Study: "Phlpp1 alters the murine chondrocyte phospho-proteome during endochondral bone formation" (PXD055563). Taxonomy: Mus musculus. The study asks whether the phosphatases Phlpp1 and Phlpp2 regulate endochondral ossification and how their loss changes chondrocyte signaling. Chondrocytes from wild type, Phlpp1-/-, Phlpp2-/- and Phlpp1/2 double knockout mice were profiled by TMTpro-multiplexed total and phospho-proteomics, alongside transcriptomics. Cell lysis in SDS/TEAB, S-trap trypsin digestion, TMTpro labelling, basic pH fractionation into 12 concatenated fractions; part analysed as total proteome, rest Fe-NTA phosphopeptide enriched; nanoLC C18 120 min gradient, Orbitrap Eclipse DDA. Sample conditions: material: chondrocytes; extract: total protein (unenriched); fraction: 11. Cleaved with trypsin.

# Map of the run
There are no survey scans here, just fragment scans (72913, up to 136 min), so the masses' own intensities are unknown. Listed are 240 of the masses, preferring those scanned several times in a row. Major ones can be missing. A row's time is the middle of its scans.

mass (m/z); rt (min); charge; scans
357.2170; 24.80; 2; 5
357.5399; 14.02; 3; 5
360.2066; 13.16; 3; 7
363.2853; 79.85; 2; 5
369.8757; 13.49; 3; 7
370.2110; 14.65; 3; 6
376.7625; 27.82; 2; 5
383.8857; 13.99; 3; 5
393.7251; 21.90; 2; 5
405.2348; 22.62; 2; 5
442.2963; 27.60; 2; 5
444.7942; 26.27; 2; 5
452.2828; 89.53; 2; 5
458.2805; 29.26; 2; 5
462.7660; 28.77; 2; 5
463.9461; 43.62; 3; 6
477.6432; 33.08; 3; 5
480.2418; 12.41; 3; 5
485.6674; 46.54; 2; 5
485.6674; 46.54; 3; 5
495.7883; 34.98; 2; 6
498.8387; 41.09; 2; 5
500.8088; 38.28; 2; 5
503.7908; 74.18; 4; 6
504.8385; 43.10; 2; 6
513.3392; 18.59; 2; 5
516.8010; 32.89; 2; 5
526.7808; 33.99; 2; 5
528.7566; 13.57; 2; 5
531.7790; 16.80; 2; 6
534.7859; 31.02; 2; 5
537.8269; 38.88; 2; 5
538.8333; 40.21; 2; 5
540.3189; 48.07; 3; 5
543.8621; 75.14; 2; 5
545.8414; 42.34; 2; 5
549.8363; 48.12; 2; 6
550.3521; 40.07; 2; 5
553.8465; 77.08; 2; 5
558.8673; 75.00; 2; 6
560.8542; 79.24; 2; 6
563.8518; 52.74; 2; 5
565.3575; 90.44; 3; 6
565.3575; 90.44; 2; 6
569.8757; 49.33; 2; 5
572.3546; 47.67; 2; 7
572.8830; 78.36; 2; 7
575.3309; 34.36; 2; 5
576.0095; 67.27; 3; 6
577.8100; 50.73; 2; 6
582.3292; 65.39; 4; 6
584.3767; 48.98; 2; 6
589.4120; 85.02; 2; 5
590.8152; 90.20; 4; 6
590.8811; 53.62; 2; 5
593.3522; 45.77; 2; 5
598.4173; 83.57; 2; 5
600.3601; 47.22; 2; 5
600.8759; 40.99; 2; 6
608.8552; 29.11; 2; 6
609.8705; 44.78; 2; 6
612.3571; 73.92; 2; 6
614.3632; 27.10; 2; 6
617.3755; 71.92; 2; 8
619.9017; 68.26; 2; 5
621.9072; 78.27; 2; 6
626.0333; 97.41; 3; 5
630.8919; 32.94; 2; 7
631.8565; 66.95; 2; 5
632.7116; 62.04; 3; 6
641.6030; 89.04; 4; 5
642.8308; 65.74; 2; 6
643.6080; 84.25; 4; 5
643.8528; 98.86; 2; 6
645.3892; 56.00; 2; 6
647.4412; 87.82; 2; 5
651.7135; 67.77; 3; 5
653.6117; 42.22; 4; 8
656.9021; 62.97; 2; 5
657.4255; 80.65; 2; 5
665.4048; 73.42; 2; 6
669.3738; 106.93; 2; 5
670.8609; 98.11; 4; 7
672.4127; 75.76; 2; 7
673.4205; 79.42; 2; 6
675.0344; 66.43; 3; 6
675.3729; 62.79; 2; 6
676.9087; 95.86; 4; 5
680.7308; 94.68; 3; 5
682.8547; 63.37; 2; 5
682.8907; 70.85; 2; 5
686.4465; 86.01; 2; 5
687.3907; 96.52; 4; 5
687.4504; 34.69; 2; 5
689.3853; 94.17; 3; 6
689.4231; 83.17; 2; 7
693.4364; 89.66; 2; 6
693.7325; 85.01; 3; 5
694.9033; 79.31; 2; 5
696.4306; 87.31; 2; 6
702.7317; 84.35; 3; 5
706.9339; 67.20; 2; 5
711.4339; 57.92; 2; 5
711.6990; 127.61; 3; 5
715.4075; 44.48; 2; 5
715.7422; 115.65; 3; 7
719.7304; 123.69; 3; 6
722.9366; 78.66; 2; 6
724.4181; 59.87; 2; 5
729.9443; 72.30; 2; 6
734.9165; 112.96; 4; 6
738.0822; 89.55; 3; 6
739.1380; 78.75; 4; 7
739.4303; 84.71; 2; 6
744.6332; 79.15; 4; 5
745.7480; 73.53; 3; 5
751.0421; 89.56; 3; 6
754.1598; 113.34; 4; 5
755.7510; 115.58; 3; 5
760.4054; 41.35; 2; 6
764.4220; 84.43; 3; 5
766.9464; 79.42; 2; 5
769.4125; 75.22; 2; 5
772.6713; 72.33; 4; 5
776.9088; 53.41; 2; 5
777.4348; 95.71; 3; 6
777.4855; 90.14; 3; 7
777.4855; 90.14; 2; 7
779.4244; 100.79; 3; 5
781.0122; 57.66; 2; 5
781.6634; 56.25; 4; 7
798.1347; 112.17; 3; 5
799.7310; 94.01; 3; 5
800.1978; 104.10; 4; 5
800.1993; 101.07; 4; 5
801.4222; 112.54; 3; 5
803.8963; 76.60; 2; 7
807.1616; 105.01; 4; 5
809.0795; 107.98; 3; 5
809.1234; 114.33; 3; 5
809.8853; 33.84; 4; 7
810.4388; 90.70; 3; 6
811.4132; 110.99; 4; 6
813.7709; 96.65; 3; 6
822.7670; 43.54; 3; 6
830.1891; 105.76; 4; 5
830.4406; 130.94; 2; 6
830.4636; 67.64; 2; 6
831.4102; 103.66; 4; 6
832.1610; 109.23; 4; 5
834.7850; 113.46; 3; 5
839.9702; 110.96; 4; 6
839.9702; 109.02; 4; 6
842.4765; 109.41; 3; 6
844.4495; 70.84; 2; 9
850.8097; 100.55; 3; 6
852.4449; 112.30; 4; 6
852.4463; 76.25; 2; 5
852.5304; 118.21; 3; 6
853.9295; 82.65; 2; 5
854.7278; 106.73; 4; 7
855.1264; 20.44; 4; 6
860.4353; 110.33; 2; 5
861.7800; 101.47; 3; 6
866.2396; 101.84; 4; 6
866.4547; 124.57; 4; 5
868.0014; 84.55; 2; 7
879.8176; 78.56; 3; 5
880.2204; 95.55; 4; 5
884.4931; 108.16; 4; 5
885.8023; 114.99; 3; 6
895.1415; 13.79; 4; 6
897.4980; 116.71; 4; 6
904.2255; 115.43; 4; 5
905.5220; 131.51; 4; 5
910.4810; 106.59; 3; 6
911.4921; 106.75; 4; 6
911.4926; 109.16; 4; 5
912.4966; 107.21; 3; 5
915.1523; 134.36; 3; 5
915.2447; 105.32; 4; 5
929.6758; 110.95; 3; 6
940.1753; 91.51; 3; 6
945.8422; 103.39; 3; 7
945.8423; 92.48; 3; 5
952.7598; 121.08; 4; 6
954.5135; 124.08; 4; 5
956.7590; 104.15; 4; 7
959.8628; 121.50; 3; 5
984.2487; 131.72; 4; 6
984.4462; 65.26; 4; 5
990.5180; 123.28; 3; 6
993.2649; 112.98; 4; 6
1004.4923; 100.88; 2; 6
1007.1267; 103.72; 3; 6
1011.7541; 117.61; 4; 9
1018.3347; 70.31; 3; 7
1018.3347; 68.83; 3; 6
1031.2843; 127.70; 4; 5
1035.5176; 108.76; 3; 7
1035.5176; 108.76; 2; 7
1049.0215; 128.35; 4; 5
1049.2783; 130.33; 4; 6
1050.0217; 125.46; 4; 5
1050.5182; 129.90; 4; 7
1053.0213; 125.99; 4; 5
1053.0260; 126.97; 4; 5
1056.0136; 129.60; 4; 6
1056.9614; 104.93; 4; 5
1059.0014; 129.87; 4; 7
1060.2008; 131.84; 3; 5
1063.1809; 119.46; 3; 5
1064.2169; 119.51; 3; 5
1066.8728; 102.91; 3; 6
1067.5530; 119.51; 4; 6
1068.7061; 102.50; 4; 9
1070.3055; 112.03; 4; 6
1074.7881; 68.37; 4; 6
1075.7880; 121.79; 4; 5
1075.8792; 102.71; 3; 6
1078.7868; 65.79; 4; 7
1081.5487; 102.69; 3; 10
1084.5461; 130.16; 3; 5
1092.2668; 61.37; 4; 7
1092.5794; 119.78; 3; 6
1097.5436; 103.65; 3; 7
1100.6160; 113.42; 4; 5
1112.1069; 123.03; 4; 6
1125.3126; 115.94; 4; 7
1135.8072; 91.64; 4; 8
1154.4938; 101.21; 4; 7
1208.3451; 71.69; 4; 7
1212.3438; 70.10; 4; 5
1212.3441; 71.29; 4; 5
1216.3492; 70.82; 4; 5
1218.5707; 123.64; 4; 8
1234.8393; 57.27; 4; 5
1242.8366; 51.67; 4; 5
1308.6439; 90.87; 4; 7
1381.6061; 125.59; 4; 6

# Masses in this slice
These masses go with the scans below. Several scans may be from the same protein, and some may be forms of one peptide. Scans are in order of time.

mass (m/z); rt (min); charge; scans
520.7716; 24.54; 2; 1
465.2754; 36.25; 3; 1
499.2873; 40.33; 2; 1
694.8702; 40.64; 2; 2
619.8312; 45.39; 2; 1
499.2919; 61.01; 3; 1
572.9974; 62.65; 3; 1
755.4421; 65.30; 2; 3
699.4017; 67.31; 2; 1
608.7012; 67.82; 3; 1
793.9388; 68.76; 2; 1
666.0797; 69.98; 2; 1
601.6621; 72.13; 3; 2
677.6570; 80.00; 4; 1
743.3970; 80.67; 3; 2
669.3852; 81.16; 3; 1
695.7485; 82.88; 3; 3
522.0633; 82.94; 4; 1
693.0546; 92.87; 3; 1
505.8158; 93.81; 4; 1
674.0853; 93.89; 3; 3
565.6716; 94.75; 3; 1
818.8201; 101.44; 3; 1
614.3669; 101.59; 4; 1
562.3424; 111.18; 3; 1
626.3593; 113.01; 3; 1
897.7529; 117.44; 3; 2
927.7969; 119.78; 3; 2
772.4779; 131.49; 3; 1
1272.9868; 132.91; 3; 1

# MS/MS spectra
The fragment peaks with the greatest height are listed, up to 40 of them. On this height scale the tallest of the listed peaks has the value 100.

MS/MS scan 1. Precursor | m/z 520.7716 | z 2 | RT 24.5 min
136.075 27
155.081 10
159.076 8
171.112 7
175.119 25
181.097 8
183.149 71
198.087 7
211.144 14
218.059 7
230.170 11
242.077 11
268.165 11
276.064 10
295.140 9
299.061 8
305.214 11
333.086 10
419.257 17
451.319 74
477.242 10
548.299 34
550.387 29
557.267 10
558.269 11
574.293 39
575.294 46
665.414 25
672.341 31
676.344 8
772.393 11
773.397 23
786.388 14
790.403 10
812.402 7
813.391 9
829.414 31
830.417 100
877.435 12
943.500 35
Call: ASGC(+57.02)DVK(+304.21)
Assignment confidence: strong, 95%
Other possibilities: nothing close
Protein: AHNAK nucleoprotein (Ahnak, E9Q616)
Identified fragments:
136.075 27 ?
155.081 10 ?
159.076 8 b2
171.112 7 ?
175.119 25 ?
181.097 8 ?
183.149 71 ?
198.087 7 b3-H2O
211.144 14 ?
218.059 7 ?
230.170 11 ?
242.077 11 ?
268.165 11 ?
276.064 10 ?
295.140 9 ?
299.061 8 ?
305.214 11 intact tag
333.086 10 ?
419.257 17 ?
451.319 74 y1
477.242 10 ?
548.299 34 ?
550.387 29 y2
557.267 10 ?
558.269 11 ?
574.293 39 ?
575.294 46 ?
665.414 25 y3
672.341 31 ?
676.344 8 ?
772.393 11 ?
773.397 23 ?
786.388 14 ?
790.403 10 ?
812.402 7 ?
813.391 9 ?
829.414 31 ?
830.417 100 ?
877.435 12 ?
943.500 35 ?

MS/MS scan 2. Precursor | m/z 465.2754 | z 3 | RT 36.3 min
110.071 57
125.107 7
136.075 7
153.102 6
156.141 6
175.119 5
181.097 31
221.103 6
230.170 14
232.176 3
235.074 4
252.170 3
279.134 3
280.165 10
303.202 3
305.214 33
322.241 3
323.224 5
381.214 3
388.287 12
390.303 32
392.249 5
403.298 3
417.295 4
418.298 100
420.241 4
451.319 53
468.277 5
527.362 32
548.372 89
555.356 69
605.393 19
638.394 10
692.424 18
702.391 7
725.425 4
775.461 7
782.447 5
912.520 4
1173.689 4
Call: (+304.21)-IHM(+15.99)SGPK(+304.21)
Assignment confidence: very strong, 99%
Other possibilities: nothing close
Protein: AHNAK nucleoprotein (Ahnak, E9Q616)
Identified fragments:
110.071 57 imm. H
125.107 7 ?
136.075 7 ?
153.102 6 ?
156.141 6 ?
175.119 5 ?
181.097 31 ?
221.103 6 ?
230.170 14 ?
232.176 3 ?
235.074 4 internal M(+15.99)S
252.170 3 ?
279.134 3 ?
280.165 10 ?
303.202 3 y3++
305.214 33 intact tag
322.241 3 ?
323.224 5 ?
381.214 3 ?
388.287 12 ?
390.303 32 a1
392.249 5 ?
403.298 3 ?
417.295 4 ?
418.298 100 b1
420.241 4 ?
451.319 53 y1
468.277 5 ?
527.362 32 a2
548.372 89 y2
555.356 69 b2
605.393 19 y3
638.394 10 b3-CH4SO
692.424 18 y4
702.391 7 b3
725.425 4 b4-CH4SO
775.461 7 y5-CH4SO
782.447 5 b5-CH4SO
912.520 4 y6-CH4SO
1173.689 4 ?

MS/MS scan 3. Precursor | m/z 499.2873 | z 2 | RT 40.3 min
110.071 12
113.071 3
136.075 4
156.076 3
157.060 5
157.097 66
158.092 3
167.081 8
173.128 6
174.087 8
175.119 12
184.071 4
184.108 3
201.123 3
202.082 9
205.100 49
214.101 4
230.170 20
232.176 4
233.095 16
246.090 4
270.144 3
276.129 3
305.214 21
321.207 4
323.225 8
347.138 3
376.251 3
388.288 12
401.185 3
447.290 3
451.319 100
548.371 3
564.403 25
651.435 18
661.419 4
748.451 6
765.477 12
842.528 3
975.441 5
Call: AGMSSLK(+304.21)
Assignment confidence: strong, 90%
Other possibilities: nothing close
Protein: T-complex protein 1 subunit zeta (Cct6a, P80317)
Identified fragments:
110.071 12 ?
113.071 3 ?
136.075 4 ?
156.076 3 ?
157.060 5 ?
157.097 66 ?
158.092 3 ?
167.081 8 ?
173.128 6 ?
174.087 8 ?
175.119 12 ?
184.071 4 ?
184.108 3 ?
201.123 3 ?
202.082 9 ?
205.100 49 ?
214.101 4 ?
230.170 20 ?
232.176 4 ?
233.095 16 ?
246.090 4 ?
270.144 3 ?
276.129 3 ?
305.214 21 intact tag
321.207 4 ?
323.225 8 ?
347.138 3 b4
376.251 3 ?
388.288 12 ?
401.185 3 ?
447.290 3 ?
451.319 100 y1
548.371 3 ?
564.403 25 y2
651.435 18 y3
661.419 4 ?
748.451 6 ?
765.477 12 ?
842.528 3 ?
975.441 5 ?

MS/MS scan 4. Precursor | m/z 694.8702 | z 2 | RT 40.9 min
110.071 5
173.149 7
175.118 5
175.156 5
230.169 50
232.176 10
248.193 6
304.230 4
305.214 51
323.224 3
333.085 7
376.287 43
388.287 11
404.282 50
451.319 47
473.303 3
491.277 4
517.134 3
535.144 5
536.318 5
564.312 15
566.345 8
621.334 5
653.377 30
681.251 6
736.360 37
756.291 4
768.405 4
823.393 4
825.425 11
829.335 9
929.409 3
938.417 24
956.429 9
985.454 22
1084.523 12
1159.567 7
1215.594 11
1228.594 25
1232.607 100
Call: (+304.21)-VC(+57.02)GDSDK(+304.21)
Assignment confidence: very strong, 99%
Other possibilities: nothing close
Protein: T-complex protein 1 subunit zeta (Cct6a, P80317)
Identified fragments:
110.071 5 ?
173.149 7 ?
175.118 5 ?
175.156 5 ?
230.169 50 ?
232.176 10 ?
248.193 6 ?
304.230 4 ?
305.214 51 intact tag
323.224 3 ?
333.085 7 internal C(+57.02)GD
376.287 43 a1
388.287 11 ?
404.282 50 b1
451.319 47 y1
473.303 3 ?
491.277 4 ?
517.134 3 ?
535.144 5 ?
536.318 5 a2
564.312 15 b2
566.345 8 y2
621.334 5 b3
653.377 30 y3
681.251 6 ?
736.360 37 b4
756.291 4 ?
768.405 4 y4
823.393 4 b5
825.425 11 y5
829.335 9 ?
929.409 3 ?
938.417 24 b6
956.429 9 ?
985.454 22 y6
1084.523 12 ?
1159.567 7 ?
1215.594 11 ?
1228.594 25 ?
1232.607 100 ?

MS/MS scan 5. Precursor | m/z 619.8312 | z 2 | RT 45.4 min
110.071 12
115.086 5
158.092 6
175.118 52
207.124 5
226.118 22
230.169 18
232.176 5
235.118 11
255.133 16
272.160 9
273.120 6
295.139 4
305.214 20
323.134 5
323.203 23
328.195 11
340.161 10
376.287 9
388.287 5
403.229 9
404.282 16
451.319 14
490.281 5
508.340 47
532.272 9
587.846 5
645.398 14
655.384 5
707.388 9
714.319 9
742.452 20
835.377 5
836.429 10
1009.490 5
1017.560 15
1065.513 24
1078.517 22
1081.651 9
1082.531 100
Call: (+304.21)-VSSEELDR
Assignment confidence: very strong, 99%
Other possibilities: nothing close
Protein: Autophagy-related protein 101 (Atg101, Q9D8Z6)
Identified fragments:
110.071 12 ?
115.086 5 ?
158.092 6 y1-NH3
175.118 52 y1
207.124 5 ?
226.118 22 ?
230.169 18 ?
232.176 5 ?
235.118 11 ?
255.133 16 ?
272.160 9 ?
273.120 6 y2-NH3
295.139 4 ?
305.214 20 intact tag
323.134 5 ?
323.203 23 ?
328.195 11 ?
340.161 10 ?
376.287 9 a1
388.287 5 ?
403.229 9 y3
404.282 16 b1
451.319 14 ?
490.281 5 ?
508.340 47 ?
532.272 9 y4
587.846 5 ?
645.398 14 ?
655.384 5 ?
707.388 9 b4
714.319 9 ?
742.452 20 ?
835.377 5 y7
836.429 10 b5
1009.490 5 ?
1017.560 15 ?
1065.513 24 ?
1078.517 22 ?
1081.651 9 ?
1082.531 100 ?

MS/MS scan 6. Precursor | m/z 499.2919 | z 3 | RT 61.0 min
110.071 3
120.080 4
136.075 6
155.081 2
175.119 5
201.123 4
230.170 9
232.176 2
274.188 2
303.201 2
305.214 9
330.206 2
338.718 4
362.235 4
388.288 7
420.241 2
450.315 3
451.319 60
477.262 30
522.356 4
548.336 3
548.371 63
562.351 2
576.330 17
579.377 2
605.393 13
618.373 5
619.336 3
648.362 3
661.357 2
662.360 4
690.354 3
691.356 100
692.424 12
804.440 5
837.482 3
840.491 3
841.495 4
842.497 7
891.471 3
Call: (+304.21)-GDVDISGPK(+304.21)
Assignment confidence: very strong, 99%
Other possibilities: nothing close
Protein: AHNAK nucleoprotein (Ahnak, E9Q616)
Identified fragments:
110.071 3 ?
120.080 4 ?
136.075 6 ?
155.081 2 internal GP
175.119 5 ?
201.123 4 internal IS
230.170 9 ?
232.176 2 ?
274.188 2 ?
303.201 2 y3++
305.214 9 intact tag
330.206 2 ?
338.718 4 ?
362.235 4 b1
388.288 7 ?
420.241 2 ?
450.315 3 ?
451.319 60 y1
477.262 30 b2
522.356 4 ?
548.336 3 a3
548.371 63 y2
562.351 2 ?
576.330 17 b3
579.377 2 ?
605.393 13 y3
618.373 5 ?
619.336 3 ?
648.362 3 ?
661.357 2 ?
662.360 4 ?
690.354 3 ?
691.356 100 b4
692.424 12 y4
804.440 5 b5
837.482 3 ?
840.491 3 ?
841.495 4 ?
842.497 7 ?
891.471 3 b6

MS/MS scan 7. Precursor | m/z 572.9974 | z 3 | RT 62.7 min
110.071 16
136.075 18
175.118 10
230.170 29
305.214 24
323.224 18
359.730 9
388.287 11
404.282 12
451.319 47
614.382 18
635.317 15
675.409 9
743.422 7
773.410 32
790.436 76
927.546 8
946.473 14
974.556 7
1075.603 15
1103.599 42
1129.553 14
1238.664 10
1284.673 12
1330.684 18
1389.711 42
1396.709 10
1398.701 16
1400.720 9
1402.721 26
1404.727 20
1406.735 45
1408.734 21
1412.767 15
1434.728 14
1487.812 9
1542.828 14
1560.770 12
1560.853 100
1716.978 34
Call: (+304.21)-VRDDIAEYK(+304.21)
Assignment confidence: very strong, 99%
Other possibilities: nothing close
Protein: Bystin (Bysl, O54825)
Identified fragments:
110.071 16 ?
136.075 18 imm. Y
175.118 10 ?
230.170 29 ?
305.214 24 intact tag
323.224 18 ?
359.730 9 ?
388.287 11 ?
404.282 12 b1
451.319 47 y1
614.382 18 y2
635.317 15 ?
675.409 9 b3
743.422 7 y3
773.410 32 b4-NH3
790.436 76 b4
927.546 8 y5
946.473 14 ?
974.556 7 b6
1075.603 15 a7
1103.599 42 b7
1129.553 14 ?
1238.664 10 ?
1284.673 12 ?
1330.684 18 ?
1389.711 42 ?
1396.709 10 ?
1398.701 16 ?
1400.720 9 ?
1402.721 26 ?
1404.727 20 ?
1406.735 45 ?
1408.734 21 ?
1412.767 15 ?
1434.728 14 ?
1487.812 9 ?
1542.828 14 ?
1560.770 12 ?
1560.853 100 ?
1716.978 34 prec

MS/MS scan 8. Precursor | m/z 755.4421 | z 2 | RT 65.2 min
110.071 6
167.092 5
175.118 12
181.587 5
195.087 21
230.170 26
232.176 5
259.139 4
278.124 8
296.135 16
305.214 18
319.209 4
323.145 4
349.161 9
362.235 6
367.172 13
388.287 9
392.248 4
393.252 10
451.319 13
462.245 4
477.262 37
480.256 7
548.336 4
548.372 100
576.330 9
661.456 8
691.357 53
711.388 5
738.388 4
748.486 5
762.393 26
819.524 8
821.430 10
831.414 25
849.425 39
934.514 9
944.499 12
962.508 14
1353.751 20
Call: (+304.21)-GDVDASLPK(+304.21)
Assignment confidence: very strong, 99%
Other possibilities: nothing close
Protein: AHNAK nucleoprotein (Ahnak, E9Q616)
Identified fragments:
110.071 6 ?
167.092 5 ?
175.118 12 ?
181.587 5 ?
195.087 21 ?
230.170 26 ?
232.176 5 ?
259.139 4 ?
278.124 8 ?
296.135 16 ?
305.214 18 intact tag
319.209 4 ?
323.145 4 ?
349.161 9 ?
362.235 6 b1
367.172 13 ?
388.287 9 ?
392.248 4 ?
393.252 10 ?
451.319 13 y1
462.245 4 ?
477.262 37 b2
480.256 7 ?
548.336 4 a3
548.372 100 y2
576.330 9 b3
661.456 8 y3
691.357 53 b4
711.388 5 ?
738.388 4 ?
748.486 5 y4
762.393 26 b5
819.524 8 y5
821.430 10 a6
831.414 25 b6-H2O
849.425 39 b6
934.514 9 a7
944.499 12 b7-H2O
962.508 14 b7
1353.751 20 ?

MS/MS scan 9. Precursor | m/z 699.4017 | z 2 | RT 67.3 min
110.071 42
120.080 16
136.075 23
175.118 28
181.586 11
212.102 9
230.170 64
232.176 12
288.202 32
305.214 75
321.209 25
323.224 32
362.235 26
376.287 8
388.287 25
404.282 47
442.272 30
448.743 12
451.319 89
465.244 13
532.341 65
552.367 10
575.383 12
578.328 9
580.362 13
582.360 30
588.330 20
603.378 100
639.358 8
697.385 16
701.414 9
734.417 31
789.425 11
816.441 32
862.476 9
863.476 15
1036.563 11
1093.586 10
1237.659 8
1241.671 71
Call: (+304.21)-GPEIDMK(+304.21)
Assignment confidence: very strong, 99%
Other possibilities: nothing close
Protein: AHNAK nucleoprotein (Ahnak, E9Q616)
Identified fragments:
110.071 42 ?
120.080 16 ?
136.075 23 ?
175.118 28 ?
181.586 11 ?
212.102 9 ?
230.170 64 ?
232.176 12 ?
288.202 32 ?
305.214 75 intact tag
321.209 25 ?
323.224 32 ?
362.235 26 b1
376.287 8 ?
388.287 25 ?
404.282 47 ?
442.272 30 ?
448.743 12 ?
451.319 89 y1
465.244 13 ?
532.341 65 ?
552.367 10 ?
575.383 12 ?
578.328 9 ?
580.362 13 ?
582.360 30 y2
588.330 20 b3
603.378 100 ?
639.358 8 ?
697.385 16 y3
701.414 9 b4
734.417 31 ?
789.425 11 ?
816.441 32 b5
862.476 9 ?
863.476 15 ?
1036.563 11 y6
1093.586 10 ?
1237.659 8 ?
1241.671 71 ?

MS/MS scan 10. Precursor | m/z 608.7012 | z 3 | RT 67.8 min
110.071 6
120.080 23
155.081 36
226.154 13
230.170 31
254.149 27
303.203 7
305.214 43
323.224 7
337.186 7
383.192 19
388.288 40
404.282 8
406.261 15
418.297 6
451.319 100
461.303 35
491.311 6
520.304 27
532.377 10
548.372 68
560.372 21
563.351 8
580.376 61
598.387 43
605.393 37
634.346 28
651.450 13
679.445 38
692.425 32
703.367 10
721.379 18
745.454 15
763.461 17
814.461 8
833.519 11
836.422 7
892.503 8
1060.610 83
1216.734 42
Call: FK(+304.21)VPGVEASGPK(+304.21)
Assignment confidence: very strong, 99%
Other possibilities: nothing close
Protein: AHNAK nucleoprotein (Ahnak, E9Q616)
Identified fragments:
110.071 6 ?
120.080 23 imm. F
155.081 36 internal PG
226.154 13 ?
230.170 31 ?
254.149 27 internal VPG
303.203 7 y3++
305.214 43 intact tag
323.224 7 ?
337.186 7 ?
383.192 19 internal PGVE
388.288 40 ?
404.282 8 ?
406.261 15 ?
418.297 6 ?
451.319 100 y1
461.303 35 ?
491.311 6 ?
520.304 27 ?
532.377 10 internal K(+304.21)V
548.372 68 y2
560.372 21 ?
563.351 8 b2-NH3
580.376 61 b2
598.387 43 ?
605.393 37 y3
634.346 28 ?
651.450 13 a3
679.445 38 b3
692.425 32 y4
703.367 10 ?
721.379 18 ?
745.454 15 y5-H2O
763.461 17 y5
814.461 8 ?
833.519 11 b5
836.422 7 ?
892.503 8 y6
1060.610 83 ?
1216.734 42 ?

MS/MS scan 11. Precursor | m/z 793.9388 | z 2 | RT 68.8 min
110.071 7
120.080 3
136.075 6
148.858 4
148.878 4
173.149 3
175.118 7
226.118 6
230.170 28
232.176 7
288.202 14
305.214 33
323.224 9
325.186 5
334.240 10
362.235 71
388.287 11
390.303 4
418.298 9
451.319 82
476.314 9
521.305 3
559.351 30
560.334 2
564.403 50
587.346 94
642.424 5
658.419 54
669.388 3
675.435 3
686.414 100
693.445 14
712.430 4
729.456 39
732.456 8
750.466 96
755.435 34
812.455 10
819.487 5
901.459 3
Call: (+304.21)-GPQVC(+47.98)GELK(+304.21)
Assignment confidence: strong, 90%
Other possibilities: nothing close
Protein: AHNAK nucleoprotein (Ahnak, E9Q616)
Identified fragments:
110.071 7 ?
120.080 3 ?
136.075 6 ?
148.858 4 ?
148.878 4 ?
173.149 3 ?
175.118 7 ?
226.118 6 internal PQ
230.170 28 ?
232.176 7 ?
288.202 14 ?
305.214 33 intact tag
323.224 9 ?
325.186 5 internal PQV
334.240 10 a1
362.235 71 b1
388.287 11 ?
390.303 4 ?
418.298 9 ?
451.319 82 y1
476.314 9 ?
521.305 3 ?
559.351 30 a3
560.334 2 ?
564.403 50 y2
587.346 94 b3
642.424 5 ?
658.419 54 a4
669.388 3 b4-NH3
675.435 3 y3-H2O
686.414 100 b4
693.445 14 y3
712.430 4 ?
729.456 39 ?
732.456 8 y4-H2O
750.466 96 y4
755.435 34 ?
812.455 10 ?
819.487 5 ?
901.459 3 y5

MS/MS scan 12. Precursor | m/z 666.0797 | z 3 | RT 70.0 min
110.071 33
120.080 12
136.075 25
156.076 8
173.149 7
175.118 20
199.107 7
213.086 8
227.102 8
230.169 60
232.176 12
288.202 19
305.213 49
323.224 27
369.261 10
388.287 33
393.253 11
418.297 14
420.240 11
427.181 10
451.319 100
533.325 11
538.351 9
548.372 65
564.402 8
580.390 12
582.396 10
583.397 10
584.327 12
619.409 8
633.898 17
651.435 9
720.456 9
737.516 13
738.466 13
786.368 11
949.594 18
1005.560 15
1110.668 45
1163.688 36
Call: (+304.21)-K(+304.21)PDVDITAPK(+304.21)
Assignment confidence: very strong, 99%
Other possibilities: nothing close
Protein: AHNAK nucleoprotein (Ahnak, E9Q616)
Identified fragments:
110.071 33 ?
120.080 12 ?
136.075 25 ?
156.076 8 ?
173.149 7 ?
175.118 20 ?
199.107 7 ?
213.086 8 ?
227.102 8 ?
230.169 60 ?
232.176 12 ?
288.202 19 ?
305.213 49 intact tag
323.224 27 ?
369.261 10 b1++
388.287 33 ?
393.253 11 ?
418.297 14 ?
420.240 11 ?
427.181 10 internal PDVD
451.319 100 y1
533.325 11 ?
538.351 9 ?
548.372 65 y2
564.402 8 ?
580.390 12 ?
582.396 10 ?
583.397 10 ?
584.327 12 ?
619.409 8 y3
633.898 17 ?
651.435 9 ?
720.456 9 y4
737.516 13 b1
738.466 13 ?
786.368 11 ?
949.594 18 b3
1005.560 15 ?
1110.668 45 ?
1163.688 36 b5

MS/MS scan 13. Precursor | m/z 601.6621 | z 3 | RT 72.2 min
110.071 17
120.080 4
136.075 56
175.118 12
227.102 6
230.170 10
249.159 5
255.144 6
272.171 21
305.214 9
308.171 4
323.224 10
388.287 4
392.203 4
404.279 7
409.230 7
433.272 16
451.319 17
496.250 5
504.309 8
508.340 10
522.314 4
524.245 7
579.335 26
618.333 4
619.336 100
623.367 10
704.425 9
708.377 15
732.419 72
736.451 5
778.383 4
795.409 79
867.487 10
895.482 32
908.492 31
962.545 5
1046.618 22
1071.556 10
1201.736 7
Call: (+304.21)-QADLYISEGLHPR
Assignment confidence: very strong, 99%
Other possibilities: nothing close
Protein: T-complex protein 1 subunit zeta (Cct6a, P80317) (or a close relative)
Identified fragments:
110.071 17 imm. H
120.080 4 ?
136.075 56 imm. Y
175.118 12 y1
227.102 6 ?
230.170 10 ?
249.159 5 ?
255.144 6 y2-NH3
272.171 21 y2
305.214 9 intact tag
308.171 4 internal GLH
323.224 10 ?
388.287 4 ?
392.203 4 y3-NH3
404.279 7 ?
409.230 7 y3
433.272 16 b1
451.319 17 ?
496.250 5 ?
504.309 8 b2
508.340 10 ?
522.314 4 y4
524.245 7 ?
579.335 26 y5
618.333 4 ?
619.336 100 b3
623.367 10 ?
704.425 9 a4
708.377 15 y6
732.419 72 b4
736.451 5 ?
778.383 4 y7-NH3
795.409 79 y7
867.487 10 a5
895.482 32 b5
908.492 31 y8
962.545 5 ?
1046.618 22 ?
1071.556 10 y9
1201.736 7 ?

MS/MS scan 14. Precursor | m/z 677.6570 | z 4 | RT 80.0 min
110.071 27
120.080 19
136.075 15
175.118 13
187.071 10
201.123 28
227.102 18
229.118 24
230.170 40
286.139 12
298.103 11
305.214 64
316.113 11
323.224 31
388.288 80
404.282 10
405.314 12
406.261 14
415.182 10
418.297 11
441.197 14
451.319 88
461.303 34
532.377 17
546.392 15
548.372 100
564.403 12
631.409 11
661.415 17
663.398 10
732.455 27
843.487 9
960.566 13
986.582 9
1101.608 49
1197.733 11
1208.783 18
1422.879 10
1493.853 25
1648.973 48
Call: VEGEIK(+304.21)VPEVDIK(+304.21)DPK(+304.21)
Assignment confidence: very strong, 99%
Other possibilities: nothing close
Protein: AHNAK nucleoprotein (Ahnak, E9Q616)
Identified fragments:
110.071 27 ?
120.080 19 ?
136.075 15 ?
175.118 13 ?
187.071 10 ?
201.123 28 a2
227.102 18 ?
229.118 24 b2
230.170 40 ?
286.139 12 b3
298.103 11 internal EGE-H2O
305.214 64 intact tag
316.113 11 internal EGE
323.224 31 ?
388.288 80 ?
404.282 10 ?
405.314 12 ?
406.261 14 ?
415.182 10 b4
418.297 11 ?
441.197 14 internal PEVD
451.319 88 y1
461.303 34 ?
532.377 17 ?
546.392 15 ?
548.372 100 y2
564.403 12 ?
631.409 11 ?
661.415 17 internal DIK(+304.21)
663.398 10 y3
732.455 27 internal GEIK(+304.21)
843.487 9 ?
960.566 13 b6
986.582 9 internal PEVDIK(+304.21)
1101.608 49 ?
1197.733 11 ?
1208.783 18 y5
1422.879 10 y7
1493.853 25 ?
1648.973 48 y9

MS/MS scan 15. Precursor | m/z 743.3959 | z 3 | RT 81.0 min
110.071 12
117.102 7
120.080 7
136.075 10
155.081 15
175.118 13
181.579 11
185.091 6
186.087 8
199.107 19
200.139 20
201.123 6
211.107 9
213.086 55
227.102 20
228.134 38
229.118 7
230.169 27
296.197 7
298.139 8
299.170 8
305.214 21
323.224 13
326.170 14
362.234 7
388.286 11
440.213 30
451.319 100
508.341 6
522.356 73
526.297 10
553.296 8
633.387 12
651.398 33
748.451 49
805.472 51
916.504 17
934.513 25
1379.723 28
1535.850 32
Call: VQANLDTPDINIEGPEAK(+304.21)
Assignment confidence: very strong, 99%
Other possibilities: nothing close
Protein: AHNAK nucleoprotein (Ahnak, E9Q616)
Identified fragments:
110.071 12 ?
117.102 7 ?
120.080 7 ?
136.075 10 ?
155.081 15 internal GP
175.118 13 ?
181.579 11 ?
185.091 6 internal PD-CO
186.087 8 internal AN
199.107 19 internal TP
200.139 20 a2
201.123 6 internal LD-CO
211.107 9 b2-NH3
213.086 55 internal PD
227.102 20 internal PE
228.134 38 b2
229.118 7 internal LD
230.169 27 ?
296.197 7 ?
298.139 8 internal PEA
299.170 8 b3
305.214 21 intact tag
323.224 13 ?
326.170 14 internal PDI
362.234 7 ?
388.286 11 ?
440.213 30 internal PDIN
451.319 100 y1
508.341 6 ?
522.356 73 y2
526.297 10 b5
553.296 8 internal PDINI
633.387 12 y3-H2O
651.398 33 y3
748.451 49 y4
805.472 51 y5
916.504 17 y6-H2O
934.513 25 y6
1379.723 28 ?
1535.850 32 ?

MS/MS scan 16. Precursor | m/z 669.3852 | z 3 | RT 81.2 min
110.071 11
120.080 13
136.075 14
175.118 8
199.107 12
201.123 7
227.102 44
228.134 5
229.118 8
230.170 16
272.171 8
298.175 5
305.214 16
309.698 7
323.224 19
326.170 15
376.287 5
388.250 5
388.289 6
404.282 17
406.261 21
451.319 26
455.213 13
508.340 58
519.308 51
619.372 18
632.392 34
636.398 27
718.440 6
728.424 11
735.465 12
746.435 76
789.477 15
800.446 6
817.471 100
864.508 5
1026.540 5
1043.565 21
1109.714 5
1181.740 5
Call: (+304.21)-VDINAPEVEVQGK(+304.21)
Assignment confidence: very strong, 99%
Other possibilities: nothing close
Protein: AHNAK nucleoprotein (Ahnak, E9Q616)
Identified fragments:
110.071 11 ?
120.080 13 ?
136.075 14 ?
175.118 8 ?
199.107 12 internal PE-CO
201.123 7 internal DI-CO
227.102 44 internal PE
228.134 5 internal IN
229.118 8 internal DI
230.170 16 ?
272.171 8 ?
298.175 5 ?
305.214 16 intact tag
309.698 7 ?
323.224 19 ?
326.170 15 internal PEV
376.287 5 a1
388.250 5 ?
388.289 6 ?
404.282 17 b1
406.261 21 ?
451.319 26 y1
455.213 13 internal PEVE
508.340 58 y2
519.308 51 b2
619.372 18 y3-NH3
632.392 34 b3
636.398 27 y3
718.440 6 y4-NH3
728.424 11 b4-H2O
735.465 12 y4
746.435 76 b4
789.477 15 a5
800.446 6 b5-NH3
817.471 100 b5
864.508 5 y5
1026.540 5 b7-NH3
1043.565 21 b7
1109.714 5 ?
1181.740 5 ?

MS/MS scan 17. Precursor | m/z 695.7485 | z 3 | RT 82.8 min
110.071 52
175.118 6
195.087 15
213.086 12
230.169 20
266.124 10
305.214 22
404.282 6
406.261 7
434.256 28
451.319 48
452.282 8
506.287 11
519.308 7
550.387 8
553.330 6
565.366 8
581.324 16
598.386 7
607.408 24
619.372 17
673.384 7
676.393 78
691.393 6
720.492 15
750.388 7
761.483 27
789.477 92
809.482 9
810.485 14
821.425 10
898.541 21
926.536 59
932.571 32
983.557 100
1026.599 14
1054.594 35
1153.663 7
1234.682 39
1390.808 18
Call: (+304.21)-GSGLGLHGAVPDIGVK(+304.21)
Assignment confidence: very strong, 99%
Other possibilities: nothing close
Protein: AHNAK nucleoprotein (Ahnak, E9Q616)
Identified fragments:
110.071 52 imm. H
175.118 6 ?
195.087 15 internal HG
213.086 12 internal PD
230.169 20 ?
266.124 10 internal HGA
305.214 22 intact tag
404.282 6 ?
406.261 7 ?
434.256 28 ?
451.319 48 y1
452.282 8 ?
506.287 11 b3
519.308 7 ?
550.387 8 y2
553.330 6 ?
565.366 8 ?
581.324 16 ?
598.386 7 ?
607.408 24 y3
619.372 17 b4
673.384 7 ?
676.393 78 b5
691.393 6 ?
720.492 15 y4
750.388 7 ?
761.483 27 a6
789.477 92 b6
809.482 9 ?
810.485 14 ?
821.425 10 ?
898.541 21 a7
926.536 59 b7
932.571 32 y6
983.557 100 b8
1026.599 14 a9
1054.594 35 b9
1153.663 7 b10
1234.682 39 ?
1390.808 18 ?

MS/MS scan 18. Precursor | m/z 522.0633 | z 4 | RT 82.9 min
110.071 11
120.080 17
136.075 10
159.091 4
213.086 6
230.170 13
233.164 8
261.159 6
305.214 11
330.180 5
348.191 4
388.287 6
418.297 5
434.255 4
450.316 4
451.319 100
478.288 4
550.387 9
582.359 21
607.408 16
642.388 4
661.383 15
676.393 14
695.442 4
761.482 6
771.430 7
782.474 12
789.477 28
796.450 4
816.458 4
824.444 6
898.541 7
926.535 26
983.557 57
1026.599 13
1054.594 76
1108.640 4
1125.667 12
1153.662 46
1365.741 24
The same neutral mass as scan 17, at another charge and at about the same time. The peaks in common include scan 17's b6, b7, b8, b9, b10, y1, y2 and y3.
Call: (+304.21)-GSGLGLHGAVPDIGVK(+304.21)
Assignment confidence: very strong, 99%
Other possibilities: nothing close
Protein: AHNAK nucleoprotein (Ahnak, E9Q616)
Identified fragments:
110.071 11 imm. H
120.080 17 ?
136.075 10 ?
159.091 4 ?
213.086 6 internal PD
230.170 13 ?
233.164 8 ?
261.159 6 ?
305.214 11 intact tag
330.180 5 ?
348.191 4 ?
388.287 6 ?
418.297 5 ?
434.255 4 ?
450.316 4 ?
451.319 100 y1
478.288 4 a3
550.387 9 y2
582.359 21 ?
607.408 16 y3
642.388 4 ?
661.383 15 ?
676.393 14 b5
695.442 4 ?
761.482 6 a6
771.430 7 ?
782.474 12 ?
789.477 28 b6
796.450 4 ?
816.458 4 ?
824.444 6 ?
898.541 7 a7
926.535 26 b7
983.557 57 b8
1026.599 13 a9
1054.594 76 b9
1108.640 4 ?
1125.667 12 a10
1153.662 46 b10
1365.741 24 b12

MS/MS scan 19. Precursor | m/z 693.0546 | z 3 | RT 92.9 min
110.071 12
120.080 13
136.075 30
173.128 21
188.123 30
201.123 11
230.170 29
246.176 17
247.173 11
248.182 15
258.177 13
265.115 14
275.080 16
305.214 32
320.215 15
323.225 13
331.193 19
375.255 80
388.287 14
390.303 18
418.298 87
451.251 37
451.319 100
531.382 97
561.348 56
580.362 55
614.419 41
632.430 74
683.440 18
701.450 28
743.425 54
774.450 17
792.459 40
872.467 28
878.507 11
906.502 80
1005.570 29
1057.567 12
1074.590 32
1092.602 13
Call: (+304.21)-ILTC(+57.02)NVSLEYEK(+304.21)
Assignment confidence: very strong, 99%
Other possibilities: nothing close
Protein: T-complex protein 1 subunit zeta (Cct6a, P80317) (or a close relative)
Identified fragments:
110.071 12 ?
120.080 13 ?
136.075 30 imm. Y
173.128 21 internal SL-CO
188.123 30 ?
201.123 11 internal SL
230.170 29 ?
246.176 17 ?
247.173 11 ?
248.182 15 ?
258.177 13 ?
265.115 14 ?
275.080 16 internal C(+57.02)N
305.214 32 intact tag
320.215 15 ?
323.225 13 ?
331.193 19 ?
375.255 80 ?
388.287 14 ?
390.303 18 a1
418.298 87 b1
451.251 37 ?
451.319 100 y1
531.382 97 b2
561.348 56 ?
580.362 55 y2
614.419 41 b3-H2O
632.430 74 b3
683.440 18 ?
701.450 28 ?
743.425 54 y3
774.450 17 b4-H2O
792.459 40 b4
872.467 28 y4
878.507 11 a5
906.502 80 b5
1005.570 29 b6
1057.567 12 ?
1074.590 32 b7-H2O
1092.602 13 b7

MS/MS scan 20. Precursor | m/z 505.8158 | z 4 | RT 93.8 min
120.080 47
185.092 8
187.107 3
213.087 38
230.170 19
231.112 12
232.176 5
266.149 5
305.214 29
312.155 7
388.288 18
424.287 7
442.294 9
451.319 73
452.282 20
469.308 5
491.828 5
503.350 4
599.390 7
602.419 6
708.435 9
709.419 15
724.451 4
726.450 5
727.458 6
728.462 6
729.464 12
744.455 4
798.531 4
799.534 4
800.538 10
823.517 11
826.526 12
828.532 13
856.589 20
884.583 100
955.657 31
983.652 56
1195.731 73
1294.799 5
Call: (+304.21)-FK(+304.21)VPDVQFK(+304.21)
Assignment confidence: very strong, 99%
Other possibilities: nothing close
Protein: AHNAK nucleoprotein (Ahnak, E9Q616)
Identified fragments:
120.080 47 imm. F
185.092 8 internal PD-CO
187.107 3 ?
213.087 38 internal PD
230.170 19 ?
231.112 12 ?
232.176 5 ?
266.149 5 ?
305.214 29 intact tag
312.155 7 internal VPD
388.288 18 ?
424.287 7 a1
442.294 9 ?
451.319 73 y1
452.282 20 b1
469.308 5 ?
491.828 5 ?
503.350 4 ?
599.390 7 ?
602.419 6 ?
708.435 9 y3-H2O
709.419 15 y3-NH3
724.451 4 ?
726.450 5 y3
727.458 6 ?
728.462 6 ?
729.464 12 ?
744.455 4 internal K(+304.21)VPD
798.531 4 ?
799.534 4 ?
800.538 10 ?
823.517 11 ?
826.526 12 ?
828.532 13 ?
856.589 20 a2
884.583 100 b2
955.657 31 a3
983.652 56 b3
1195.731 73 b5
1294.799 5 b6

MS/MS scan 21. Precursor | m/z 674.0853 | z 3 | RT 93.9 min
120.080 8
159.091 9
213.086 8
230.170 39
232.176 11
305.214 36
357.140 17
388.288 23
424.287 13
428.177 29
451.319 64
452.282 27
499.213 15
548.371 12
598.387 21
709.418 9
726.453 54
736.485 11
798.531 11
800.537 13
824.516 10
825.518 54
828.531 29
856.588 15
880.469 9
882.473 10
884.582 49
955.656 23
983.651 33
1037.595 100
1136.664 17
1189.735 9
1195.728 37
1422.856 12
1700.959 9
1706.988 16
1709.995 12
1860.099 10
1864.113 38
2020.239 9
Same neutral mass as scan 20, in a different charge state and at about the same time. Recurring here: scan 20's b1, b2, b3, b5 and y1.
Call: (+304.21)-FK(+304.21)VPDVQFK(+304.21)
Assignment confidence: very strong, 99%
Other possibilities: nothing close
Protein: AHNAK nucleoprotein (Ahnak, E9Q616)
Identified fragments:
120.080 8 imm. F
159.091 9 ?
213.086 8 internal PD
230.170 39 ?
232.176 11 ?
305.214 36 intact tag
357.140 17 ?
388.288 23 ?
424.287 13 a1
428.177 29 ?
451.319 64 y1
452.282 27 b1
499.213 15 ?
548.371 12 ?
598.387 21 y2
709.418 9 y3-NH3
726.453 54 ?
736.485 11 ?
798.531 11 ?
800.537 13 ?
824.516 10 ?
825.518 54 y4
828.531 29 ?
856.588 15 a2
880.469 9 ?
882.473 10 ?
884.582 49 b2
955.656 23 a3
983.651 33 b3
1037.595 100 y6
1136.664 17 y7
1189.735 9 ?
1195.728 37 b5
1422.856 12 b7
1700.959 9 ?
1706.988 16 ?
1709.995 12 ?
1860.099 10 ?
1864.113 38 ?
2020.239 9 prec

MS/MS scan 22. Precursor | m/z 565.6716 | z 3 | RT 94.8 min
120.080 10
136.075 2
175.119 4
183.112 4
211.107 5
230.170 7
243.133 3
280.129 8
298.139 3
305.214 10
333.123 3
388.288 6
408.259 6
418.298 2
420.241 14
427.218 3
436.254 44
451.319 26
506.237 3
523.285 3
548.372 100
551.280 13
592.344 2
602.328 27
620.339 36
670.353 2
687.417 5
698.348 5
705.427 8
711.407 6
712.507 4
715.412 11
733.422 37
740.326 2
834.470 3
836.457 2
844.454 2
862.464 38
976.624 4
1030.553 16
Call: (+304.21)-MPSLEVSVPK(+304.21)
Assignment confidence: very strong, 99%
Other possibilities: nothing close
Protein: AHNAK nucleoprotein (Ahnak, E9Q616)
Identified fragments:
120.080 10 ?
136.075 2 ?
175.119 4 ?
183.112 4 ?
211.107 5 ?
230.170 7 ?
243.133 3 internal LE
280.129 8 ?
298.139 3 ?
305.214 10 intact tag
333.123 3 ?
388.288 6 ?
408.259 6 a1
418.298 2 ?
420.241 14 ?
427.218 3 internal PSLE
436.254 44 b1
451.319 26 y1
506.237 3 ?
523.285 3 ?
548.372 100 y2
551.280 13 ?
592.344 2 a3
602.328 27 b3-H2O
620.339 36 b3
670.353 2 ?
687.417 5 ?
698.348 5 ?
705.427 8 a4
711.407 6 ?
712.507 4 ?
715.412 11 b4-H2O
733.422 37 b4
740.326 2 ?
834.470 3 a5
836.457 2 ?
844.454 2 b5-H2O
862.464 38 b5
976.624 4 ?
1030.553 16 b7-H2O

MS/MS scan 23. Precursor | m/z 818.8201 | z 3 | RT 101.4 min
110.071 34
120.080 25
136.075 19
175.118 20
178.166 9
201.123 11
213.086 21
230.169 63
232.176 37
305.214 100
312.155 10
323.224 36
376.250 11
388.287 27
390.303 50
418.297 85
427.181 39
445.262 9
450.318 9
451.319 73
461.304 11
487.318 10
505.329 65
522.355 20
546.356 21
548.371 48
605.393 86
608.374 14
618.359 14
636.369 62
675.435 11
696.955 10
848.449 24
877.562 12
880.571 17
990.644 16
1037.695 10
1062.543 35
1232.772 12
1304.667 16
Call: (+304.21)-ISMPDVDLELK(+304.21)GPK(+304.21)
Assignment confidence: very strong, 99%
Other possibilities: nothing close
Protein: AHNAK nucleoprotein (Ahnak, E9Q616)
Identified fragments:
110.071 34 ?
120.080 25 ?
136.075 19 ?
175.118 20 ?
178.166 9 ?
201.123 11 ?
213.086 21 internal PD
230.169 63 ?
232.176 37 ?
305.214 100 intact tag
312.155 10 internal PDV
323.224 36 ?
376.250 11 ?
388.287 27 ?
390.303 50 a1
418.297 85 b1
427.181 39 internal PDVD
445.262 9 ?
450.318 9 ?
451.319 73 y1
461.304 11 ?
487.318 10 b2-H2O
505.329 65 b2
522.355 20 ?
546.356 21 ?
548.371 48 y2
605.393 86 y3
608.374 14 a3
618.359 14 b3-H2O
636.369 62 b3
675.435 11 internal ELK(+304.21)
696.955 10 y7++
848.449 24 b5
877.562 12 ?
880.571 17 ?
990.644 16 ?
1037.695 10 y4
1062.543 35 b7
1232.772 12 ?
1304.667 16 b9

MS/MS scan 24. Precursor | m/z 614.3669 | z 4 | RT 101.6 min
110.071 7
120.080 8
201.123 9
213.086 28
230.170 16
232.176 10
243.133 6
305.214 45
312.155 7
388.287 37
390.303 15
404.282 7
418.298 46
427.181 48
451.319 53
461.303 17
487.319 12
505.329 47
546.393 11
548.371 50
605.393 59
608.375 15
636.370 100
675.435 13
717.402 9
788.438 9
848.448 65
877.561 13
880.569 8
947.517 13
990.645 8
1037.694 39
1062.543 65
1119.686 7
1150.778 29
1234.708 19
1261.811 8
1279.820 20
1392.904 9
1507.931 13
The same neutral mass as scan 23, at another charge and at about the same time. Shared peaks include that scan's b2, b3, b5, b7, y1, y2, y3 and y4.
Call: (+304.21)-ISMPDVDLELK(+304.21)GPK(+304.21)
Assignment confidence: very strong, 99%
Other possibilities: nothing close
Protein: AHNAK nucleoprotein (Ahnak, E9Q616)
Identified fragments:
110.071 7 ?
120.080 8 ?
201.123 9 ?
213.086 28 internal PD
230.170 16 ?
232.176 10 ?
243.133 6 internal LE
305.214 45 intact tag
312.155 7 internal PDV
388.287 37 ?
390.303 15 a1
404.282 7 ?
418.298 46 b1
427.181 48 internal PDVD
451.319 53 y1
461.303 17 ?
487.319 12 b2-H2O
505.329 47 b2
546.393 11 internal LK(+304.21)
548.371 50 y2
605.393 59 y3
608.375 15 a3
636.370 100 b3
675.435 13 internal ELK(+304.21)
717.402 9 ?
788.438 9 ?
848.448 65 b5
877.561 13 ?
880.569 8 ?
947.517 13 b6
990.645 8 ?
1037.694 39 y4
1062.543 65 b7
1119.686 7 ?
1150.778 29 y5
1234.708 19 ?
1261.811 8 y6-H2O
1279.820 20 y6
1392.904 9 y7
1507.931 13 y8

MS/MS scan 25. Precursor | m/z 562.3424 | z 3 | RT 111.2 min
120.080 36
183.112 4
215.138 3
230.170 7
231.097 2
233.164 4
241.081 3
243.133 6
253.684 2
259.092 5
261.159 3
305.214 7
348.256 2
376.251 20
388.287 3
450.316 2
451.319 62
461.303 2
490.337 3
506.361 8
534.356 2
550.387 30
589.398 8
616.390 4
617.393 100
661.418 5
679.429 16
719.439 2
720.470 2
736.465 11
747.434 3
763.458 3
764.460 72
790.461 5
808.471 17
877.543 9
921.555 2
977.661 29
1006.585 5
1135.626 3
Call: (+304.21)-ALQFLEQ(+0.98)VK(+304.21)
Assignment confidence: very strong, 99%
Other possibilities: nothing close
Protein: T-complex protein 1 subunit zeta (Cct6a, P80317)
Identified fragments:
120.080 36 imm. F
183.112 4 ?
215.138 3 internal LE-CO
230.170 7 ?
231.097 2 internal EQ(+0.98)-CO
233.164 4 internal FL-CO
241.081 3 internal EQ(+0.98)-H2O
243.133 6 internal LE
253.684 2 ?
259.092 5 internal EQ(+0.98)
261.159 3 internal FL
305.214 7 intact tag
348.256 2 a1
376.251 20 b1
388.287 3 ?
450.316 2 ?
451.319 62 y1
461.303 2 ?
490.337 3 ?
506.361 8 ?
534.356 2 ?
550.387 30 y2
589.398 8 a3
616.390 4 ?
617.393 100 b3
661.418 5 y3-H2O
679.429 16 y3
719.439 2 ?
720.470 2 ?
736.465 11 a4
747.434 3 b4-NH3
763.458 3 ?
764.460 72 b4
790.461 5 y4-H2O
808.471 17 y4
877.543 9 b5
921.555 2 y5
977.661 29 ?
1006.585 5 b6
1135.626 3 b7

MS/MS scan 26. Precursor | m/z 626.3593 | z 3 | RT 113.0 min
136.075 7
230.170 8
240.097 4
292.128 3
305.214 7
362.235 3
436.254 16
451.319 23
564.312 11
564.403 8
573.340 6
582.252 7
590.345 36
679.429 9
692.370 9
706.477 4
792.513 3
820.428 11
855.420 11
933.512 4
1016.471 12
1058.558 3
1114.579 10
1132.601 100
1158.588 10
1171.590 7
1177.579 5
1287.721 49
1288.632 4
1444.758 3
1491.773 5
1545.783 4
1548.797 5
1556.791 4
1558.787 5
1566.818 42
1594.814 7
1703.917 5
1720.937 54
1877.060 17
Call: (+304.21)-GIDPFSLDALAK(+304.21) + a sodium ion in place of a proton (+21.982 Da) (site open)
Assignment confidence: very weak, 30%
Other possibilities: nothing close
Protein: T-complex protein 1 subunit zeta (Cct6a, P80317), if the peptide is right
Identified fragments:
136.075 7 ?
230.170 8 ?
240.097 4 ?
292.128 3 ?
305.214 7 intact tag
362.235 3 b1
436.254 16 ?
451.319 23 y1
564.312 11 ?
564.403 8 ?
573.340 6 ?
582.252 7 internal PFSLD(+21.98)
590.345 36 b3
679.429 9 ?
692.370 9 ?
706.477 4 y4
792.513 3 ?
820.428 11 ?
855.420 11 ?
933.512 4 ?
1016.471 12 ?
1058.558 3 ?
1114.579 10 ?
1132.601 100 ?
1158.588 10 ?
1171.590 7 b8
1177.579 5 ?
1287.721 49 y9
1288.632 4 ?
1444.758 3 ?
1491.773 5 ?
1545.783 4 ?
1548.797 5 ?
1556.791 4 ?
1558.787 5 ?
1566.818 42 ?
1594.814 7 ?
1703.917 5 ?
1720.937 54 ?
1877.060 17 prec

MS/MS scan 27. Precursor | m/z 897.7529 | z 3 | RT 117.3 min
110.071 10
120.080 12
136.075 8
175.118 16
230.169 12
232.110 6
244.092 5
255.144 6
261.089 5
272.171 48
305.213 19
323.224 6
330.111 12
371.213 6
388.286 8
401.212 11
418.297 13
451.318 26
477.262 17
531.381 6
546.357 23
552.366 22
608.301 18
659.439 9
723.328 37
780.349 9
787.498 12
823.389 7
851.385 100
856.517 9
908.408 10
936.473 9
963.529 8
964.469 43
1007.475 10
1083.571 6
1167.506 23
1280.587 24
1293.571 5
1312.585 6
Call: (+304.21)-GDMDQIMESVLC(+57.02)VQYTDEPR picked at isotope +1
Assignment confidence: very strong, 99%
Other possibilities: nothing close
Protein: DnaJ homolog subfamily C member 9 (Dnajc9, Q91WN1)
Identified fragments:
110.071 10 ?
120.080 12 ?
136.075 8 imm. Y
175.118 16 y1
230.169 12 ?
232.110 6 ?
244.092 5 internal DQ
255.144 6 y2-NH3
261.089 5 internal ME
272.171 48 y2
305.213 19 intact tag
323.224 6 ?
330.111 12 ?
371.213 6 ?
388.286 8 ?
401.212 11 y3
418.297 13 ?
451.318 26 ?
477.262 17 b2
531.381 6 ?
546.357 23 ?
552.366 22 ?
608.301 18 b3
659.439 9 ?
723.328 37 b4
780.349 9 y6
787.498 12 ?
823.389 7 a5
851.385 100 b5
856.517 9 ?
908.408 10 y7
936.473 9 a6
963.529 8 ?
964.469 43 b6
1007.475 10 y8
1083.571 6 ?
1167.506 23 y9
1280.587 24 y10
1293.571 5 b9-H2O
1312.585 6 ?

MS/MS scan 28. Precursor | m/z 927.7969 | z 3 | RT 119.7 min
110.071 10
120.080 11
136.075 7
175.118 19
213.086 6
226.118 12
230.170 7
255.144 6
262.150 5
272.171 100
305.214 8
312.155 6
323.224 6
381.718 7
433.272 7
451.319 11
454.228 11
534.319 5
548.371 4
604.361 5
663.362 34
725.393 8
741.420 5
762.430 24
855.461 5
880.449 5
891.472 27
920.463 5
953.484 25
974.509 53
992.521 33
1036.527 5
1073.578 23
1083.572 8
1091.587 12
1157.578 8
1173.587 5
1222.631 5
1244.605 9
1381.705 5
Call: (+304.21)-QTEVETVMSEVSGFPMPQLDPR
Assignment confidence: very strong, 99%
Other possibilities: nothing close
Protein: Bystin (Bysl, O54825)
Identified fragments:
110.071 10 ?
120.080 11 imm. F
136.075 7 ?
175.118 19 y1
213.086 6 internal DP
226.118 12 internal PQ
230.170 7 ?
255.144 6 y2-NH3
262.150 5 ?
272.171 100 y2
305.214 8 intact tag
312.155 6 ?
323.224 6 ?
381.718 7 ?
433.272 7 b1
451.319 11 ?
454.228 11 internal PQLD
534.319 5 b2
548.371 4 ?
604.361 5 ?
663.362 34 b3
725.393 8 y6
741.420 5 ?
762.430 24 b4
855.461 5 ?
880.449 5 ?
891.472 27 b5
920.463 5 ?
953.484 25 y8
974.509 53 b6-H2O
992.521 33 b6
1036.527 5 ?
1073.578 23 b7-H2O
1083.572 8 ?
1091.587 12 b7
1157.578 8 y10
1173.587 5 ?
1222.631 5 b8
1244.605 9 y11
1381.705 5 ?

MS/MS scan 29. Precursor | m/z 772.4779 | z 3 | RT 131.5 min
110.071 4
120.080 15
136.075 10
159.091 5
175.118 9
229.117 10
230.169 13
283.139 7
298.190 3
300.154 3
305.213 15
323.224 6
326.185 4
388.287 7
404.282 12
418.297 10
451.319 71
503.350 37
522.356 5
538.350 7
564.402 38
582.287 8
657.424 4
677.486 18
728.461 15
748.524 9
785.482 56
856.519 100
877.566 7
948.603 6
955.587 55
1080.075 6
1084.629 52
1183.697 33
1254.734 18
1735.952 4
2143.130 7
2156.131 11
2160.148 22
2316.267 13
Call: (+304.21)-VVPGAGAVEVALAEALIK(+304.21)
Assignment confidence: very strong, 99%
Other possibilities: nothing close
Protein: T-complex protein 1 subunit zeta (Cct6a, P80317)
Identified fragments:
110.071 4 ?
120.080 15 ?
136.075 10 ?
159.091 5 ?
175.118 9 ?
229.117 10 internal VE
230.169 13 ?
283.139 7 internal PGAG
298.190 3 ?
300.154 3 internal AVE
305.213 15 intact tag
323.224 6 ?
326.185 4 ?
388.287 7 ?
404.282 12 b1
418.297 10 ?
451.319 71 y1
503.350 37 b2
522.356 5 ?
538.350 7 ?
564.402 38 y2
582.287 8 ?
657.424 4 b4
677.486 18 y3
728.461 15 b5
748.524 9 y4
785.482 56 b6
856.519 100 b7
877.566 7 y5
948.603 6 y6
955.587 55 b8
1080.075 6 ?
1084.629 52 b9
1183.697 33 b10
1254.734 18 b11
1735.952 4 ?
2143.130 7 ?
2156.131 11 ?
2160.148 22 ?
2316.267 13 ?

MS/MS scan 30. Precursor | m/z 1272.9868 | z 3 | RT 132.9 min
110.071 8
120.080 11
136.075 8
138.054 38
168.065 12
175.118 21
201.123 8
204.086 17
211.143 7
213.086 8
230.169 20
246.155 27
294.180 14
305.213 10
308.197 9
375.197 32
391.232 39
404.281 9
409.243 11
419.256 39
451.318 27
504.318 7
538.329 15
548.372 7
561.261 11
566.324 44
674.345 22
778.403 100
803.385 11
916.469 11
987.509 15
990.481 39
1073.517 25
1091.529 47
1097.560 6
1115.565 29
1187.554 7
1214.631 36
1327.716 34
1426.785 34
Call: (+304.21)-NFPDPDTPPLTIFSSNDDIVLVQALELADEAR
Assignment confidence: very strong, 99%
Other possibilities: nothing close
Protein: Ubiquitin thioesterase OTU1 (Yod1, Q8CB27)
Identified fragments:
110.071 8 ?
120.080 11 imm. F
136.075 8 ?
138.054 38 ?
168.065 12 ?
175.118 21 y1
201.123 8 ?
204.086 17 ?
211.143 7 internal PL
213.086 8 internal PD
230.169 20 ?
246.155 27 y2
294.180 14 ?
305.213 10 intact tag
308.197 9 internal PPL
375.197 32 y3
391.232 39 ?
404.281 9 ?
409.243 11 internal TPPL
419.256 39 b1
451.318 27 ?
504.318 7 ?
538.329 15 a2
548.372 7 ?
561.261 11 y5
566.324 44 b2
674.345 22 y6
778.403 100 b4
803.385 11 y7
916.469 11 y8
987.509 15 y9
990.481 39 b6
1073.517 25 b7-H2O
1091.529 47 b7
1097.560 6 y10-H2O
1115.565 29 y10
1187.554 7 ?
1214.631 36 y11
1327.716 34 y12
1426.785 34 y13

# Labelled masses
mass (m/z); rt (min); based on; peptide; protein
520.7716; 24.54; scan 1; ASGC(+57.02)DVK(+304.21); Ahnak
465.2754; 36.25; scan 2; (+304.21)-IHM(+15.99)SGPK(+304.21); Ahnak
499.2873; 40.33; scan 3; AGMSSLK(+304.21); Cct6a
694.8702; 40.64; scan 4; (+304.21)-VC(+57.02)GDSDK(+304.21); Cct6a
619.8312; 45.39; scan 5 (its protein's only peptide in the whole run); (+304.21)-VSSEELDR; Atg101 (rests on one peptide)
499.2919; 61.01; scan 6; (+304.21)-GDVDISGPK(+304.21); Ahnak
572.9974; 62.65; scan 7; (+304.21)-VRDDIAEYK(+304.21); Bysl
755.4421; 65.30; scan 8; (+304.21)-GDVDASLPK(+304.21); Ahnak
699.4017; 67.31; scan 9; (+304.21)-GPEIDMK(+304.21); Ahnak
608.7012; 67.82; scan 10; FK(+304.21)VPGVEASGPK(+304.21); Ahnak
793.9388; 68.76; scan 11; (+304.21)-GPQVC(+47.98)GELK(+304.21); Ahnak
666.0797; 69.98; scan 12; (+304.21)-K(+304.21)PDVDITAPK(+304.21); Ahnak
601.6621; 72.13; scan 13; (+304.21)-QADLYISEGLHPR; Cct6a (or a close relative)
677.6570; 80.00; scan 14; VEGEIK(+304.21)VPEVDIK(+304.21)DPK(+304.21); Ahnak
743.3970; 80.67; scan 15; VQANLDTPDINIEGPEAK(+304.21); Ahnak
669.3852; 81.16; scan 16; (+304.21)-VDINAPEVEVQGK(+304.21); Ahnak
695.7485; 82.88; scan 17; (+304.21)-GSGLGLHGAVPDIGVK(+304.21); Ahnak
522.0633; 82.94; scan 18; (+304.21)-GSGLGLHGAVPDIGVK(+304.21); Ahnak
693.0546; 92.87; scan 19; (+304.21)-ILTC(+57.02)NVSLEYEK(+304.21); Cct6a (or a close relative)
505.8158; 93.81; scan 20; (+304.21)-FK(+304.21)VPDVQFK(+304.21); Ahnak
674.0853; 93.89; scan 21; (+304.21)-FK(+304.21)VPDVQFK(+304.21); Ahnak
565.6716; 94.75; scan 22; (+304.21)-MPSLEVSVPK(+304.21); Ahnak
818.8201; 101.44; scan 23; (+304.21)-ISMPDVDLELK(+304.21)GPK(+304.21); Ahnak
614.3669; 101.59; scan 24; (+304.21)-ISMPDVDLELK(+304.21)GPK(+304.21); Ahnak
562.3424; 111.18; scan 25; (+304.21)-ALQFLEQ(+0.98)VK(+304.21); Cct6a
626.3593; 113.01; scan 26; (+304.21)-GIDPFSLDALAK(+304.21) and a sodium ion in place of a proton (+21.982 Da), position not fixed by the fragments (only a guess); Cct6a, if the peptide is right
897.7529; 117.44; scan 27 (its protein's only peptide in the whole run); (+304.21)-GDMDQIMESVLC(+57.02)VQYTDEPR picked at isotope +1; Dnajc9 (rests on one peptide)
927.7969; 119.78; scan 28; (+304.21)-QTEVETVMSEVSGFPMPQLDPR; Bysl
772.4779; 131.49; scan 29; (+304.21)-VVPGAGAVEVALAEALIK(+304.21); Cct6a
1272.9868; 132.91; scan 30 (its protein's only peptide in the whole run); (+304.21)-NFPDPDTPPLTIFSSNDDIVLVQALELADEAR; Yod1 (rests on one peptide)

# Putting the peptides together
- Scans 1, 2, 6, 8, 9, 10, 11, 12, 14, 15, 16, 17, 18, 20, 21, 22, 23 and 24: 15 peptides of AHNAK nucleoprotein (Ahnak, E9Q616). These scans cover residues 3037-3045, 3103-3125, 3552-3567, 4179-4187, 4285-4293, 4627-4640, 4658-4664, 4684-4693, 4808-4814, 4923-4934, 4944-4961, 5206-5214, 5279-5285 and 5302-5317 of its 5656 residues.
- Scans 3, 4, 13, 19, 25 and 29: 6 peptides of T-complex protein 1 subunit zeta (Cct6a, P80317). These scans cover residues 105-117, 130-138, 230-241, 281-287, 407-424 and 524-530 of its 531 residues. 2 of the peptides could also come from a close relative. Scan 26 may belong here too.
- Scans 7 and 28: 2 peptides of Bystin (Bysl, O54825). These scans cover residues 158-179 and 257-265 of its 436 residues.